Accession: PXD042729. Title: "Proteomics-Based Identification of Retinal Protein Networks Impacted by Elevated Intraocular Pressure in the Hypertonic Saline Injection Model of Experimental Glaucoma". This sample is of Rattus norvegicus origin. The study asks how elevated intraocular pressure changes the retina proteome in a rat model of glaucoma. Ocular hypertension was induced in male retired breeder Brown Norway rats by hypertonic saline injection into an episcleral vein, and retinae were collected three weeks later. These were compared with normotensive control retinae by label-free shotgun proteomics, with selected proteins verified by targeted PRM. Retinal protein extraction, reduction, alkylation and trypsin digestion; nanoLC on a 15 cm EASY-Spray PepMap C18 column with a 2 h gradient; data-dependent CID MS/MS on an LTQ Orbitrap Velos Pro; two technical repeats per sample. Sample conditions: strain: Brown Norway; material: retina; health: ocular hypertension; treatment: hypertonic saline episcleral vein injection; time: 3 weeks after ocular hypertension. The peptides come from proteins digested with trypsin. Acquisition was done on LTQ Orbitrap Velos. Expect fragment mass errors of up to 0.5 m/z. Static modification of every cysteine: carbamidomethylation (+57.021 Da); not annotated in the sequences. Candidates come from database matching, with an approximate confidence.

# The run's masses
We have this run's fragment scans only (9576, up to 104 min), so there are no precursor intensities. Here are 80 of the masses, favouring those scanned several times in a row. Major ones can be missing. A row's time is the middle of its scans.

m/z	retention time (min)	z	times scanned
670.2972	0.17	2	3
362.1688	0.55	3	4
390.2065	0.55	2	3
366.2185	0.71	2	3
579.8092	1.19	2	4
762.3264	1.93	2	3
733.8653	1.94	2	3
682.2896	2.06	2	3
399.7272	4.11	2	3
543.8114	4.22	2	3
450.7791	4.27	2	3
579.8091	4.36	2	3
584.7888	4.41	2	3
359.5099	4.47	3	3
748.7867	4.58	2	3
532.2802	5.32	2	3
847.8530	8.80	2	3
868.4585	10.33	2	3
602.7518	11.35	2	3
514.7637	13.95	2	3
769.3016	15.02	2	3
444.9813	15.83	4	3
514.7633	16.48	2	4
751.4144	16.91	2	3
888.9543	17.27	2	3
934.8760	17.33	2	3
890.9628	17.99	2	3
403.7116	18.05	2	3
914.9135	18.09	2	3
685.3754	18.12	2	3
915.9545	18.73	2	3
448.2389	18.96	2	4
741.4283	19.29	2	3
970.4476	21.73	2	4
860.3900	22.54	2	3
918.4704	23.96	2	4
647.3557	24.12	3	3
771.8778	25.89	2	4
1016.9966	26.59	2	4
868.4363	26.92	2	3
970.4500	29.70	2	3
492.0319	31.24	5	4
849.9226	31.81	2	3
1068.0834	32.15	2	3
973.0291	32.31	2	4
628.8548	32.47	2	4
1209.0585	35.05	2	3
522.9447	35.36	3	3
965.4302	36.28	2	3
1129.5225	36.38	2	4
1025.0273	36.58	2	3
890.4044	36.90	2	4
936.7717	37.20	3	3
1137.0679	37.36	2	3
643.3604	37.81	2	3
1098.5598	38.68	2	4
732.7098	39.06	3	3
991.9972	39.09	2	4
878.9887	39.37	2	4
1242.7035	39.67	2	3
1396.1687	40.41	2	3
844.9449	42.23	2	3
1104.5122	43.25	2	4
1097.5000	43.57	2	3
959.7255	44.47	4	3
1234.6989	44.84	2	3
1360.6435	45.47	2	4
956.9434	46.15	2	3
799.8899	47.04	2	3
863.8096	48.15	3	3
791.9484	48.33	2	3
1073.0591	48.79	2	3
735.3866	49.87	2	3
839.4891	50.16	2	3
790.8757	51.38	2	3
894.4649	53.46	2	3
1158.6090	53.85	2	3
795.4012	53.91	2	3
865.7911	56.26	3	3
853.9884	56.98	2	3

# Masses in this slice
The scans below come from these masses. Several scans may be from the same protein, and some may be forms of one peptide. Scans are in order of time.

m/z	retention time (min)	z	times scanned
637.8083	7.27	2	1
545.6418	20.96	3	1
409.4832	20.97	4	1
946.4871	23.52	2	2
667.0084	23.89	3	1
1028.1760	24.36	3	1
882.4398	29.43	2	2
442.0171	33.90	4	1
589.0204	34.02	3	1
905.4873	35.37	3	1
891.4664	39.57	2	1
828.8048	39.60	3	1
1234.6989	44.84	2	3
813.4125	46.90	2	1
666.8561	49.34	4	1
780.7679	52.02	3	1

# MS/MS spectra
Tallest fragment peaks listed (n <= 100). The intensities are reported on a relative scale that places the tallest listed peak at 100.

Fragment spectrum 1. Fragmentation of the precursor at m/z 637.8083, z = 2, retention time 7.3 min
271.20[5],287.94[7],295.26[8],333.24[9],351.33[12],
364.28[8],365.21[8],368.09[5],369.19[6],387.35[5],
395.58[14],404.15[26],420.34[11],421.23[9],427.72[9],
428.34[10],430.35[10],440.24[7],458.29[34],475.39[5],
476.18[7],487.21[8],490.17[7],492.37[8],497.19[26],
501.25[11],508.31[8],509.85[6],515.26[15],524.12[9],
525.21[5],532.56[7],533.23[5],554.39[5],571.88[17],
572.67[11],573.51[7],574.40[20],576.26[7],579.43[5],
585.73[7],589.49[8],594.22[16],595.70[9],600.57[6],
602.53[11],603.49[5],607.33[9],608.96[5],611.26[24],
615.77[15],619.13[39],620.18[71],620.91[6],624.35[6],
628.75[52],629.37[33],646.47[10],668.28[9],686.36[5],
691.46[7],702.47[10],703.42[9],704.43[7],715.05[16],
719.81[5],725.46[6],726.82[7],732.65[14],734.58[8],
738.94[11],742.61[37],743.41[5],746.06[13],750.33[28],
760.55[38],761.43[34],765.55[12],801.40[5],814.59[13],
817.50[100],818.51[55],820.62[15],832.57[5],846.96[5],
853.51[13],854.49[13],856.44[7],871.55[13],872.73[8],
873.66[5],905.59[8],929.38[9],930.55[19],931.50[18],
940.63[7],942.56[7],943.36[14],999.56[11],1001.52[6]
Candidate peptides:
1. GSEALGGGGGGAAGTR [99%]
From: Sodium- and chloride-dependent GABA transporter 3 (Slc6a11, P31647)
Fragment assignments: y3 = 333.24; y4-NH3 = 387.35; y4 = 404.15; a5 = 430.35; b5-H2O = 440.24; b5 = 458.29; y5 = 475.39; b6 = 515.26; b7-H2O = 554.39; y7 = 589.49; b8-H2O = 611.26; precursor-H2O++ = 628.75; y8 = 646.47; b9-H2O = 668.28; y9 = 703.42; b10-H2O = 725.46; y10 = 760.55; y11 = 817.50; y11 13C = 818.51; b12-H2O = 853.51; b12 = 871.55; b12 13C = 872.73; y12 = 930.55; b13 = 942.56; b14 = 999.56; y13 = 1001.52

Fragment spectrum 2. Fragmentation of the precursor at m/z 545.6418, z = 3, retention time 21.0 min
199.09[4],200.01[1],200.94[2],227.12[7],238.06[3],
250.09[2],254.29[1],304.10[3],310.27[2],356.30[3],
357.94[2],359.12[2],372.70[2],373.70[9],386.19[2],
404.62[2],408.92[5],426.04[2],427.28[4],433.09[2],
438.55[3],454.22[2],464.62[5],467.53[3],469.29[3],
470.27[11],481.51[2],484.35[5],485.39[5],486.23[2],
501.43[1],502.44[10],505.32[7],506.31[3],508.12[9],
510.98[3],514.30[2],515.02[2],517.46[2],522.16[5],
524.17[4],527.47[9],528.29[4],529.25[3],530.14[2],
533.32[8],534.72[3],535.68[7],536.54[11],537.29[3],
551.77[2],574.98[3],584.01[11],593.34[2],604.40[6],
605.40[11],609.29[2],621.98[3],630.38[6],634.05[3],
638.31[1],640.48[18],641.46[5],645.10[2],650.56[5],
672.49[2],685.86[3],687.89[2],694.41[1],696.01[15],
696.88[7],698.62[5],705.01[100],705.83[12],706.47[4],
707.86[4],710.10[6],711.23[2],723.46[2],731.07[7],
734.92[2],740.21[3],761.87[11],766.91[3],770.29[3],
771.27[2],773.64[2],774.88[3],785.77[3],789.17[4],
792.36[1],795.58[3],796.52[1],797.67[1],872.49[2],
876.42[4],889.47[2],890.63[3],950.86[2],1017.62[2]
Candidate peptides:
1. IIELYKEAGISKDR [99%]
From: Transaldolase (Taldo1, Q9EQS0)
Fragment assignments: b2 = 227.12; b3 = 356.30; y7++ = 373.70; b4 = 469.29; y12+++ = 470.27; y9++ = 502.44; y4 = 505.32; y13+++ = 508.12; y10++ = 584.01; y11++ = 640.48; y12-H2O++ = 696.01; y12++ = 705.01; y13++ = 761.87; b9 = 1017.62

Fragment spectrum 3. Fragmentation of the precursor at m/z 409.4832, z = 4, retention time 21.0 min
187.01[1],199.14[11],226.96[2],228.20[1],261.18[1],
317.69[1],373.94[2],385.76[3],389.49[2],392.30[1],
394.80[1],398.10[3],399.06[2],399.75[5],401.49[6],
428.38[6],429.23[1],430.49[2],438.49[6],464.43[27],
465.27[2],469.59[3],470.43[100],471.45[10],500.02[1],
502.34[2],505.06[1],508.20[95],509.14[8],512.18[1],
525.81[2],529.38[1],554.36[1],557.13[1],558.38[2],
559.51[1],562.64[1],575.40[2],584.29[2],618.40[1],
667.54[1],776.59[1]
Same neutral mass as scan 2, at another charge and at about the same time. The peaks in common include that scan's y7++, y12+++ and y13+++.
Candidate peptides:
1. IIELYKEAGISKDR [98%]
From: Transaldolase (Taldo1, Q9EQS0)
Fragment assignments: a2 = 199.14; y7++ = 373.94; y8++ = 438.49; y12-H2O+++ = 464.43; y12+++ = 470.43; y13+++ = 508.20

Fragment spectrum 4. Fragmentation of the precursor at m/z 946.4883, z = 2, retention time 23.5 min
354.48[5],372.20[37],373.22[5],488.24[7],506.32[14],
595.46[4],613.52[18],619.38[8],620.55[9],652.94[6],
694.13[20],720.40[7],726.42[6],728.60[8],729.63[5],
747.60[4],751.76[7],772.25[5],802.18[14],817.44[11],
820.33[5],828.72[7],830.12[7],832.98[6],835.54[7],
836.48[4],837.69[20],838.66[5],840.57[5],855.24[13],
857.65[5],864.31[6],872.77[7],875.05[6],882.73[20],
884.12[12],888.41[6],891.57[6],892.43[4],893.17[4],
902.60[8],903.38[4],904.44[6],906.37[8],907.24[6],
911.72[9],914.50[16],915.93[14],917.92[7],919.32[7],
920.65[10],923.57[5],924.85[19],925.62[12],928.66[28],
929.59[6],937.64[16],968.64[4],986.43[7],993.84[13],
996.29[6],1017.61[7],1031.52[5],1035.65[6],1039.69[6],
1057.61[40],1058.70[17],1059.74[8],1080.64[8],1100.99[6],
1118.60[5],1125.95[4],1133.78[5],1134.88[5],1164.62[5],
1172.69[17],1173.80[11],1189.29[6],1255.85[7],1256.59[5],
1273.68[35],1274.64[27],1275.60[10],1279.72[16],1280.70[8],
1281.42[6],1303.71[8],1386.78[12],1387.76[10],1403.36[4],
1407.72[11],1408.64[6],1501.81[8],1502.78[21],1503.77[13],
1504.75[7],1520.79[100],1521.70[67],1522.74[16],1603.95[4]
Candidate peptides:
1. AFATDITDAEEDKIPKK [99%]
From: S-arrestin (Sag, P15887)
Fragment assignments: y3 = 372.20; b5-H2O = 488.24; b5 = 506.32; y5-H2O = 595.46; y5 = 613.52; b6 = 619.38; y12++ = 694.13; b7 = 720.40; y6 = 728.60; y6 13C = 729.63; y14++ = 802.18; b8-H2O = 817.44; b8 = 835.54; b8 13C = 836.48; y15++ = 837.69; y7-NH3 = 840.57; y7 = 857.65; b9-H2O = 888.41; b9 = 906.37; b9 13C = 907.24; precursor-H2O++ = 937.64; y8-H2O = 968.64; b10-H2O = 1017.61; b10 = 1035.65; y9-H2O = 1039.69; y9 = 1057.61; y9 13C = 1058.70; b11 = 1164.62; y10 = 1172.69; y10 13C = 1173.80; y11 = 1273.68; y11 13C = 1274.64; b12 = 1279.72; b12 13C = 1280.70; y12 = 1386.78; y12 13C = 1387.76; b13 = 1407.72; b13 13C = 1408.64; y13 = 1501.81; b14-H2O = 1502.78; b14 = 1520.79; b14 13C = 1521.70

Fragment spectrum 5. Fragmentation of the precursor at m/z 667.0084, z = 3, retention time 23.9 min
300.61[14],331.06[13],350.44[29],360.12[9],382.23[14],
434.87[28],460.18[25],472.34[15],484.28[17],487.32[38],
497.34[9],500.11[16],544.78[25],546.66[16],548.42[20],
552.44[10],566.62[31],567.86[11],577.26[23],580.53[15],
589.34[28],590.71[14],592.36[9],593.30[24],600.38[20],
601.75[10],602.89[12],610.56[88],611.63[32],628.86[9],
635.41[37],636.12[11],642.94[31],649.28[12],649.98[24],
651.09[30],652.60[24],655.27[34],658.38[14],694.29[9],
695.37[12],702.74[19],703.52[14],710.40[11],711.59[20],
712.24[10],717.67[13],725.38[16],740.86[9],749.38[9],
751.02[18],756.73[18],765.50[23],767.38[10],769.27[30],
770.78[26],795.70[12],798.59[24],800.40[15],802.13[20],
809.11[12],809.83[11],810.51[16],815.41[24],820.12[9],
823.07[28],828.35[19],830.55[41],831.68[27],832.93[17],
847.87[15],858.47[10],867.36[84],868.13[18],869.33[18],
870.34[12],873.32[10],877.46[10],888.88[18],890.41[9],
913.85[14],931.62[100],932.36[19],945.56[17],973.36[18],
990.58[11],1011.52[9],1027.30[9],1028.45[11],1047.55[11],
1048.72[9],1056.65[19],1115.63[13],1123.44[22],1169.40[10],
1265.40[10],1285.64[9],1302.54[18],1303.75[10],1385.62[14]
Candidate peptides:
1. HEDTNLASSTIIKEGIDR [99%]
From: S-arrestin (Sag, P15887)
Fragment assignments: b3 = 382.23; b8++ = 434.87; y4 = 460.18; y10++ = 566.62; y5 = 589.34; b6 = 710.40; y7 = 830.55; y7 13C = 831.68; y16++ = 867.36; y17++ = 931.62

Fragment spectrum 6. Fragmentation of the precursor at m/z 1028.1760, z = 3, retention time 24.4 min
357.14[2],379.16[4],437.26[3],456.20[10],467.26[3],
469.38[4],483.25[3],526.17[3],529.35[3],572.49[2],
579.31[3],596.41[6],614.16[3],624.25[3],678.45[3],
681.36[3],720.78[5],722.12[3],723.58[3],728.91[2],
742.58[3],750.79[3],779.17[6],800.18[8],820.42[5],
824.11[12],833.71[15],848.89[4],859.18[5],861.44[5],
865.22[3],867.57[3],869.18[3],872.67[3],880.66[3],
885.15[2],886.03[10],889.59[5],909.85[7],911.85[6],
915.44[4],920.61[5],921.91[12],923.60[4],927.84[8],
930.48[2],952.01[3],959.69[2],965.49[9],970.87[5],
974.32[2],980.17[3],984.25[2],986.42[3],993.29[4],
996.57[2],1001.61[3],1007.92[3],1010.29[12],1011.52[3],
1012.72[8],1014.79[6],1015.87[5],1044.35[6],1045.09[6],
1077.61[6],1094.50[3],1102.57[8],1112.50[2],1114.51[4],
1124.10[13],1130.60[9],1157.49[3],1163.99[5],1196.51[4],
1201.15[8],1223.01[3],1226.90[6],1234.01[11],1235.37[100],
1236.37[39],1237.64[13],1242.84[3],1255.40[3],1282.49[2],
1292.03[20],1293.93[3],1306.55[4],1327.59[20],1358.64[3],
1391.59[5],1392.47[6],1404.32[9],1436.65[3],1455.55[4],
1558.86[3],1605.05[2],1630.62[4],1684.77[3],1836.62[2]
Candidate peptides:
1. TAEQALPLGN(deam)GKAAEEARGSEALGGGGGGAAGTR [60%]
2. something else [40%]
From: Sodium- and chloride-dependent GABA transporter 3 (Slc6a11, P31647), if the peptide is right
Fragment assignments: b5-H2O = 483.25; y11-NH3 = 800.18; y28+++ = 824.11; y20++ = 880.66; y31-H2O+++ = 921.91; y12 = 930.48; b10 = 996.57; y13 = 1001.61; y14-H2O = 1112.50; y14 = 1130.60; y28++ = 1235.37; y29++ = 1292.03; y30++ = 1327.59; b32++ = 1404.32

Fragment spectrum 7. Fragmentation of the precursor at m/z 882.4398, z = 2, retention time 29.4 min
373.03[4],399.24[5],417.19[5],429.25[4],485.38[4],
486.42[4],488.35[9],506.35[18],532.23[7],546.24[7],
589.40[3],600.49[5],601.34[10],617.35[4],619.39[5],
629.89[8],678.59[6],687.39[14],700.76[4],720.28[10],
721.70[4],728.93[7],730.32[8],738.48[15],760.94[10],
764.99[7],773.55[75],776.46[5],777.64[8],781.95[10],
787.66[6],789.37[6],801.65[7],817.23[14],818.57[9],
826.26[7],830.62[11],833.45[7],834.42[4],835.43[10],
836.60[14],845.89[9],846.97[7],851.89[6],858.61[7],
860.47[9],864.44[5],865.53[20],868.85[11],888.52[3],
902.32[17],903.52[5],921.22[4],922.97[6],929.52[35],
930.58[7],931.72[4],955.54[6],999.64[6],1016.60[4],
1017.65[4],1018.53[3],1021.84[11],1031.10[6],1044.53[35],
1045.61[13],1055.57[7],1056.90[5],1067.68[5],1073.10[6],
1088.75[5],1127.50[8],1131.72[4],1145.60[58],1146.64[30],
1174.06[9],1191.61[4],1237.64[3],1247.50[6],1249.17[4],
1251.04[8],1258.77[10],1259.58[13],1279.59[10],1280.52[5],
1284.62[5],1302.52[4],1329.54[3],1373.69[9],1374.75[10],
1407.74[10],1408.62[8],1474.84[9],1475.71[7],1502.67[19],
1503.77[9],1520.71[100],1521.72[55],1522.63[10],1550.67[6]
Against scan 4, the neutral mass is about 128.10 Da lighter. Recurring here: that scan's b5, b6, b7, b8, b12, b13 and b14. Shifted by that mass: that scan's y5 to 485.38 (y4 here), y6 to 600.49 (y5 here), y9 to 929.52 (y8 here), y10 to 1044.53 (y9 here), y11 to 1145.60 (y10 here).
Candidate peptides:
1. AFATDITDAEEDKIPK [99%]
From: S-arrestin (Sag, P15887)
Fragment assignments: y4 = 485.38; b5-H2O = 488.35; b5 = 506.35; y5 = 600.49; b6-H2O = 601.34; b6 = 619.39; y11++ = 629.89; y12++ = 687.39; b7 = 720.28; b14++ = 760.94; y14++ = 773.55; b8 = 835.43; y7 = 858.61; b9-H2O = 888.52; y8 = 929.52; y8 13C = 930.58; y9 = 1044.53; y9 13C = 1045.61; y10-H2O = 1127.50; y10 = 1145.60; y10 13C = 1146.64; y11 = 1258.77; b12 = 1279.59; b12 13C = 1280.52; y12 = 1373.69; b13 = 1407.74; b13 13C = 1408.62; y13 = 1474.84; y13 13C = 1475.71; b14-H2O = 1502.67; b14-H2O 13C = 1503.77; b14 = 1520.71; b14 13C = 1521.72

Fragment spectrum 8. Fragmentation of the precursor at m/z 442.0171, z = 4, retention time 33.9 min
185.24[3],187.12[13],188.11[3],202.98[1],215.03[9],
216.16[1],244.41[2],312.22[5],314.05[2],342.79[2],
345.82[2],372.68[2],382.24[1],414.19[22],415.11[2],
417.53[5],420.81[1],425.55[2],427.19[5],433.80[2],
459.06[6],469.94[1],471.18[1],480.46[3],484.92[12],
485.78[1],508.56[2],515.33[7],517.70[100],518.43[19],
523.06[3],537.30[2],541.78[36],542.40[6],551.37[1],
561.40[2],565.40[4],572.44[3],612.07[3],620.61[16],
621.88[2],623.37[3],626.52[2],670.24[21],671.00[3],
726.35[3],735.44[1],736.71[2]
Candidate peptides:
1. TLVLVPLLAN(deam)NRERR [45%]
2. TLVLVPLLANN(deam)RERR [35%]
3. TLVLVPLLANNR(cit)ERR [5%]
4. TLVLVPLLANNRER(cit)R [5%]
From: S-arrestin (Sag, P15887)
Fragment assignments, taking the likeliest candidate: a2 = 187.12; b2 = 215.03; y10+++ or y6-H2O++ = 414.19; b4 = 427.19; y12+++ = 484.92; y8++ = 515.33; y13+++ = 517.70; b10++ = 518.43; y10++ = 620.61; b6 = 623.37; y11++ = 670.24; y12++ = 726.35

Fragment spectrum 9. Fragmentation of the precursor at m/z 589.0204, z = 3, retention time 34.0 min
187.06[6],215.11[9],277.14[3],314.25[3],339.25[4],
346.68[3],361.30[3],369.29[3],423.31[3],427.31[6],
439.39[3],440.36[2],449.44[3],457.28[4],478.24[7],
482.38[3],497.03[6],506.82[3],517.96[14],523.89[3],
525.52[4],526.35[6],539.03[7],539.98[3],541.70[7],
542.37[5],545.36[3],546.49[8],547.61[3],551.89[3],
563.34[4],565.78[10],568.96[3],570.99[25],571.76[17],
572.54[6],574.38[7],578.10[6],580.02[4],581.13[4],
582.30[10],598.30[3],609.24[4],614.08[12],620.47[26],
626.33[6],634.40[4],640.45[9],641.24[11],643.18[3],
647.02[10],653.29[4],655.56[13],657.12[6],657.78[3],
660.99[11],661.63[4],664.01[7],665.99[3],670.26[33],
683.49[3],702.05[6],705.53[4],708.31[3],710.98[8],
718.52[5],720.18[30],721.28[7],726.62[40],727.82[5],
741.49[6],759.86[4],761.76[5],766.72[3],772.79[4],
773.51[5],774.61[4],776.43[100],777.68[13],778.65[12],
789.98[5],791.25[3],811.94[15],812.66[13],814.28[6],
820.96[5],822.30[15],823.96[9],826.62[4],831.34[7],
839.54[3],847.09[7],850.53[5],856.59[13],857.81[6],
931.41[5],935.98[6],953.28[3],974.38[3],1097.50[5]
Candidate peptides:
1. TLVLVPLLANNR(cit)ERR [35%]
2. TLVLVPLLANN(deam)RERR [30%]
3. TLVLVPLLANNRER(cit)R [15%]
4. TLVLVPLLAN(deam)NRERR [10%]
From: S-arrestin (Sag, P15887)
Fragment assignments, taking the likeliest candidate: b2 = 215.11; b4 = 427.31; b10++ or y13+++ = 517.96; b5 = 526.35; b11-H2O++ = 565.78; y10++ = 620.47; y11-H2O++ = 660.99; y11++ = 670.26; y12++ = 726.62; y13++ = 776.43; y14-NH3++ or y14-H2O++ = 823.96

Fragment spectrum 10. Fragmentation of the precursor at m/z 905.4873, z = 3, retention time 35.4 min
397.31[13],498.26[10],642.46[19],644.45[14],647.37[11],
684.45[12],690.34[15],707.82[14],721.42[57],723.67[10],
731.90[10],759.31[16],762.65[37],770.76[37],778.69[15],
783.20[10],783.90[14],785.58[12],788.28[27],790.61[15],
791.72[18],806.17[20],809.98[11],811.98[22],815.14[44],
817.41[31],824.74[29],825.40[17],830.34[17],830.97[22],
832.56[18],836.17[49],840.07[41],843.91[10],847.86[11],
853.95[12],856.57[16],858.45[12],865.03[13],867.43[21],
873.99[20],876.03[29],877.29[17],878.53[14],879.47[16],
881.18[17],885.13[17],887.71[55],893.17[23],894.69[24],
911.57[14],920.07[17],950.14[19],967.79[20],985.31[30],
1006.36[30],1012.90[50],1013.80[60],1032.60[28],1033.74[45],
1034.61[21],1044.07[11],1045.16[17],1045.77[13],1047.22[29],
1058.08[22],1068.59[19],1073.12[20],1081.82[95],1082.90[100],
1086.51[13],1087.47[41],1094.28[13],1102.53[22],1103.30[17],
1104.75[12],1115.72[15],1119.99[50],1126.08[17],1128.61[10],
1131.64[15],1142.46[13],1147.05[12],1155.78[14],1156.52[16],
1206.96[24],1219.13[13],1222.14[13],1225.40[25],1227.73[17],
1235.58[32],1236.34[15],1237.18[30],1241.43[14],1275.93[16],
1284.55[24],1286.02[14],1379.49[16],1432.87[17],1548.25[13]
Candidate peptides:
1. EIYFHGEPIPVTVTVTNNTEKVVK [99%]
From: S-arrestin (Sag, P15887)
Fragment assignments: b5 = 690.34; y20+++ = 721.42; y21+++ = 770.76; y15++ = 815.14; y7 = 817.41; y17++ = 920.07; b18++ = 1006.36; y19++ = 1012.90; y9 = 1032.60; y20++ = 1081.82; b9 = 1086.51; y10 = 1131.64; b22++ = 1235.58; y13 = 1432.87

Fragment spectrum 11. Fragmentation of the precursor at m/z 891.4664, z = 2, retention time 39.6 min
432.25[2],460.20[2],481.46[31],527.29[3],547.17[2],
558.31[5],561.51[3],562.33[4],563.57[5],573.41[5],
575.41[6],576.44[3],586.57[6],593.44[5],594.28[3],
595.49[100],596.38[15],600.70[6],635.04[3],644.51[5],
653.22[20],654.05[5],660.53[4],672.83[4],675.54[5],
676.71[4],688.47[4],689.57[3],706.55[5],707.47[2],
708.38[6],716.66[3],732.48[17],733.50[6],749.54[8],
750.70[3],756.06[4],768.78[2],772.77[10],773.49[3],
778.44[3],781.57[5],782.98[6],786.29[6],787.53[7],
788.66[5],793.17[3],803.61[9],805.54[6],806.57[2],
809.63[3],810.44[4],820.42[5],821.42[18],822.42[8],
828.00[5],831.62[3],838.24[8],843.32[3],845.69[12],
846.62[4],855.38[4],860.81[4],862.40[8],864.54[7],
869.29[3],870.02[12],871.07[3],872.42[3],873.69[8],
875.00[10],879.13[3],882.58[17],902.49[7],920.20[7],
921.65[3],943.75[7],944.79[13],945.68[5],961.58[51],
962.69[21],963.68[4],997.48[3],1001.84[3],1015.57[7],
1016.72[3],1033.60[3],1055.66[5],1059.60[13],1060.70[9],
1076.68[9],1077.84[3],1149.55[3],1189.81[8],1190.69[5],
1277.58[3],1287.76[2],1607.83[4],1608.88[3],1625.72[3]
Candidate peptides:
1. YGQEDIDVIGLTFRR [99%]
From: S-arrestin (Sag, P15887)
Fragment assignments: b4-H2O = 460.20; y8++ = 481.46; y4-NH3 = 562.33; y10++ = 595.49; y11++ = 653.22; y5-NH3 = 675.54; y6-NH3 = 732.48; y6-NH3 13C = 733.50; y6 = 749.54; y6 13C = 750.70; y13-H2O++ = 772.77; b7 = 821.42; b7 13C = 822.42; precursor-H2O++ = 882.58; b8-H2O = 902.49; y8-H2O = 943.75; y8 = 961.58; y8 13C = 962.69; b9-H2O = 1015.57; b9-H2O 13C = 1016.72; b9 = 1033.60; y9-NH3 = 1059.60; y9-NH3 13C = 1060.70; y9 = 1076.68; y9 13C = 1077.84; y10 = 1189.81; y10 13C = 1190.69; b14 = 1607.83; b14 13C = 1608.88

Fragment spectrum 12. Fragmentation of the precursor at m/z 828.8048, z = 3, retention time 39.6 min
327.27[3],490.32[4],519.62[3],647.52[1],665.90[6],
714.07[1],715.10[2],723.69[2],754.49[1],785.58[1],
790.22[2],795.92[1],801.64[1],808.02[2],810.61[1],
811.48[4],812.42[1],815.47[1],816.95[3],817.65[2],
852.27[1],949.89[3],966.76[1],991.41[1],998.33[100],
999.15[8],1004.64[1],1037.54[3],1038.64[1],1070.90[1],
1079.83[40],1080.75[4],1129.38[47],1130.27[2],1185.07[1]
Candidate peptides:
1. VQVYPPVGAM(ox)SAPTQLQLSLLKK [90%]
From: S-arrestin (Sag, P15887)
Fragment assignments: b3 = 327.27; b4 = 490.32; y19+++ = 665.90; y7-H2O = 811.48; y7-H2O 13C = 812.42; y18++ = 949.89; y19++ = 998.33; y20++ = 1079.83; y21++ = 1129.38

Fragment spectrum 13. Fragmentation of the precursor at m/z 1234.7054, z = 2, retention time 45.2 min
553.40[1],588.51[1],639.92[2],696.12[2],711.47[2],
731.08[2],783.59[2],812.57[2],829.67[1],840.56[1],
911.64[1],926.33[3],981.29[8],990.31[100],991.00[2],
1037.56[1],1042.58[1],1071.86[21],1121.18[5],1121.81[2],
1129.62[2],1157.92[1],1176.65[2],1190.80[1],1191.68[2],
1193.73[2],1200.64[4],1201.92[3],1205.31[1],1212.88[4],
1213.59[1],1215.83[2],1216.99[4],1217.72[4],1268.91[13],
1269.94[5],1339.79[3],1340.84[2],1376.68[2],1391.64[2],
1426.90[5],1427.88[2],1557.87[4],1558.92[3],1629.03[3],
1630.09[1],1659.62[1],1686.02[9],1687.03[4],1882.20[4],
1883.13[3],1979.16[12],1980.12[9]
Relative to scan 12, the neutral mass is about 16.00 Da lighter. Shifted by that mass, divided by the ion's charge: scan 12's y19++ to 990.31, y20++ to 1071.86, y21++ to 1121.18.
Candidate peptides:
1. VQVYPPVGAMSAPTQLQLSLLKK [99%]
From: S-arrestin (Sag, P15887)
Fragment assignments: y19-H2O++ = 981.29; y19++ = 990.31; b10 = 1042.58; y20++ = 1071.86; y21++ = 1121.18; b11 = 1129.62; b12 = 1200.64; y11 = 1268.91; y11 13C = 1269.94; y12 = 1339.79; y12 13C = 1340.84; y13 = 1426.90; y13 13C = 1427.88; y14 = 1557.87; y14 13C = 1558.92; y15 = 1629.03; y15 13C = 1630.09; y16 = 1686.02; y16 13C = 1687.03; y18 = 1882.20; y18 13C = 1883.13; y19 = 1979.16; y19 13C = 1980.12

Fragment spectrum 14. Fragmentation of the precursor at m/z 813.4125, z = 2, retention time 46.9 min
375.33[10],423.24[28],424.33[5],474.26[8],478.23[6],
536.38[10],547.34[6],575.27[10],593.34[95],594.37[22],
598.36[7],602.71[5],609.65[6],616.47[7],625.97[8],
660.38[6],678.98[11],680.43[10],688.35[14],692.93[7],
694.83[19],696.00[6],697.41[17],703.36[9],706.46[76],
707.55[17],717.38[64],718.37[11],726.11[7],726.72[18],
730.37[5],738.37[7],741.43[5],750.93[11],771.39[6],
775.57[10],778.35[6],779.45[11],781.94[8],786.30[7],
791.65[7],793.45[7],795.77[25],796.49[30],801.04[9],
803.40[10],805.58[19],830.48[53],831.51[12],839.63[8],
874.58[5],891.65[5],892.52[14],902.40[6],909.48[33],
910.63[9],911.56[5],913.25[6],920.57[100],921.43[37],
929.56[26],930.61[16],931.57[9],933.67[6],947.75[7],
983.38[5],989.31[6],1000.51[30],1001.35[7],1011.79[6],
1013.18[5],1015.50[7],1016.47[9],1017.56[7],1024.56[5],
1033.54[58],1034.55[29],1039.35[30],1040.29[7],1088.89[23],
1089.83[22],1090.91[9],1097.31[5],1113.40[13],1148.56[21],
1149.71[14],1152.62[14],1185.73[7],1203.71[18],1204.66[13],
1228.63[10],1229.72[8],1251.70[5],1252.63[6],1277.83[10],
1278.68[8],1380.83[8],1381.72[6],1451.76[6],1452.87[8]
Against scan 11, this peptide measures about 156.11 Da lighter. Moved by the same mass: that scan's b14 to 1451.76 (b13 here), y8 to 805.58 (y7 here), y9 to 920.57 (y8 here).
Candidate peptides:
1. YGQEDIDVIGLTFR [99%]
From: S-arrestin (Sag, P15887)
Fragment assignments: y3 = 423.24; y3 13C = 424.33; b4 = 478.23; y4 = 536.38; y5 or b5 = 593.34; b6-H2O = 688.35; y12++ = 703.36; y6 or b6 = 706.46; b7-H2O = 803.40; y7 = 805.58; b8-H2O = 902.40; y8 = 920.57; y8 13C = 921.43; b9-NH3 = 1016.47; b9-NH3 13C = 1017.56; y9 or b9 = 1033.54; y10 = 1148.56; y10 13C = 1149.71; b11-H2O = 1185.73; b11 = 1203.71; b11 13C = 1204.66; y11 = 1277.83; y11 13C = 1278.68; b13 = 1451.76

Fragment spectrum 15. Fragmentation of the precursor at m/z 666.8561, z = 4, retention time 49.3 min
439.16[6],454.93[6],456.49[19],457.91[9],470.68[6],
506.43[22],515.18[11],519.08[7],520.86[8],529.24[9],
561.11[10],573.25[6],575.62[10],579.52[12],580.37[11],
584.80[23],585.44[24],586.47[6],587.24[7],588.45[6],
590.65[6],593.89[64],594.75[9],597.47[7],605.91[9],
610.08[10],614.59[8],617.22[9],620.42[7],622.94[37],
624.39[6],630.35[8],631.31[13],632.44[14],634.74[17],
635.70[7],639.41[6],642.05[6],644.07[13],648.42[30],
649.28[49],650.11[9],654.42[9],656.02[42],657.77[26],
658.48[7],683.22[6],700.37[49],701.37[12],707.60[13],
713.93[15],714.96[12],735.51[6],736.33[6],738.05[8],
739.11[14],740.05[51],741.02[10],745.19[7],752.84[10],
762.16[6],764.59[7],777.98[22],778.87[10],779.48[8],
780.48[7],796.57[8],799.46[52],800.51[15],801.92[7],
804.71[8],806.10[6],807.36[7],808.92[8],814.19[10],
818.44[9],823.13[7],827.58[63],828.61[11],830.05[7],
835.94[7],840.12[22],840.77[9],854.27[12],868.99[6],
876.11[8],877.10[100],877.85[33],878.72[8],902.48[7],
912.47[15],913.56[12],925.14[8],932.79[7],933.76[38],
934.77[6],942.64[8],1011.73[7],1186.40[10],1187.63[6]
Candidate peptides:
1. DYIDHVSQVEPVDGVVLVDPELVK [90%]
From: S-arrestin (Sag, P15887)
Fragment assignments: y9++ = 506.43; b9++ = 529.24; y5 = 585.44; y5 13C = 586.47; b10++ = 593.89; b5 = 644.07; y6 = 700.37; y6 13C = 701.37; y14++ = 740.05; b14++ = 777.98; y7 = 799.46; y7 13C = 800.51; y15++ = 804.71; b15++ = 827.58; y16++ = 854.27; b16++ = 877.10; y8 = 912.47; b17++ = 933.76; b10 = 1186.40

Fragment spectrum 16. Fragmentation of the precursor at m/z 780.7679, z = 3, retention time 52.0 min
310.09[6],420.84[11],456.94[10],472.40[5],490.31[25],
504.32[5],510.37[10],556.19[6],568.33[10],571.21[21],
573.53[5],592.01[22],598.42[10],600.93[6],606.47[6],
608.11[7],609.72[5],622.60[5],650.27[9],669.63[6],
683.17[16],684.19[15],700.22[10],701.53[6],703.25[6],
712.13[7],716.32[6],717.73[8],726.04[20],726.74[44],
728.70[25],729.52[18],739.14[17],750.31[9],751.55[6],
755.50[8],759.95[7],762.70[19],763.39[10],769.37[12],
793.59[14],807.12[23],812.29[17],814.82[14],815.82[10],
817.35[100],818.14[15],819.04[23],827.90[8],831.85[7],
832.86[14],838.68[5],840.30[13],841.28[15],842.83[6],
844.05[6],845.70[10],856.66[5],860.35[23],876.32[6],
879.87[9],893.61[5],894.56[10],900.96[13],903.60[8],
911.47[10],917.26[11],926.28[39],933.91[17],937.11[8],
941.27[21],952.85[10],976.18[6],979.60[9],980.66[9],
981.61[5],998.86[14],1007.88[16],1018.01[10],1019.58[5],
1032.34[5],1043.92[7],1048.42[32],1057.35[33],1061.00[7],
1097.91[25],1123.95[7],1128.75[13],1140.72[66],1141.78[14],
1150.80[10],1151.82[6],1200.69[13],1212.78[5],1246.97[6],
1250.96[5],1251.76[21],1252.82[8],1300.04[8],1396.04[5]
Against scan 13, the neutral mass is about 128.11 Da lighter. Shared peaks include scan 13's b12. Moved by the same mass, divided by the ion's charge: scan 13's y11 to 1140.72 (y10 here), y19++ to 926.28 (y18++ here), y20++ to 1007.88 (y19++ here), y21++ to 1057.35 (y20++ here).
Candidate peptides:
1. VQVYPPVGAMSAPTQLQLSLLK [99%]
From: S-arrestin (Sag, P15887)
Fragment assignments: b3-NH3 = 310.09; b4 = 490.31; y5 = 573.53; b12-H2O++ = 592.01; b12++ = 600.93; y11++ = 606.47; y12++ = 650.27; b14++ = 700.22; y6 = 701.53; b8 = 840.30; b9-NH3 = 894.56; b9 = 911.47; y18++ = 926.28; b18++ = 941.27; y19++ = 1007.88; y20++ = 1057.35; b21++ = 1097.91; y10 = 1140.72; y10 13C = 1141.78; b12 = 1200.69

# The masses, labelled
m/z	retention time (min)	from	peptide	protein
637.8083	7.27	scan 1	GSEALGGGGGGAAGTR	Slc6a11
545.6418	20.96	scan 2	IIELYKEAGISKDR	Taldo1
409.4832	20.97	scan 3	IIELYKEAGISKDR	Taldo1
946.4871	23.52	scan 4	AFATDITDAEEDKIPKK	Sag
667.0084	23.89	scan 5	HEDTNLASSTIIKEGIDR	Sag
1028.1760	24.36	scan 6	TAEQALPLGN(deam)GKAAEEARGSEALGGGGGGAAGTR (uncertain)	Slc6a11, if the peptide is right
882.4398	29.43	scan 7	AFATDITDAEEDKIPK	Sag
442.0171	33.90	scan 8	TLVLVPLLAN(deam)NRERR (site uncertain)	Sag
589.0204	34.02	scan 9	TLVLVPLLANNR(cit)ERR (site uncertain)	Sag
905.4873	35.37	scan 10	EIYFHGEPIPVTVTVTNNTEKVVK	Sag
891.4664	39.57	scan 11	YGQEDIDVIGLTFRR	Sag
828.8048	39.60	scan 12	VQVYPPVGAM(ox)SAPTQLQLSLLKK	Sag
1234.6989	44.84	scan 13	VQVYPPVGAMSAPTQLQLSLLKK	Sag
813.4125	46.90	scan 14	YGQEDIDVIGLTFR	Sag
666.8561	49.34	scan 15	DYIDHVSQVEPVDGVVLVDPELVK	Sag
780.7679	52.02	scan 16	VQVYPPVGAMSAPTQLQLSLLK	Sag

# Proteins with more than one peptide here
- Scans 4, 5, 7, 8, 9, 10, 11, 12, 13, 14, 15 and 16: 10 peptides of S-arrestin (Sag, P15887). These scans cover residues 31-54, 68-82, 89-111, 152-168, 213-236, 278-292 and 302-319 of its 403 residues.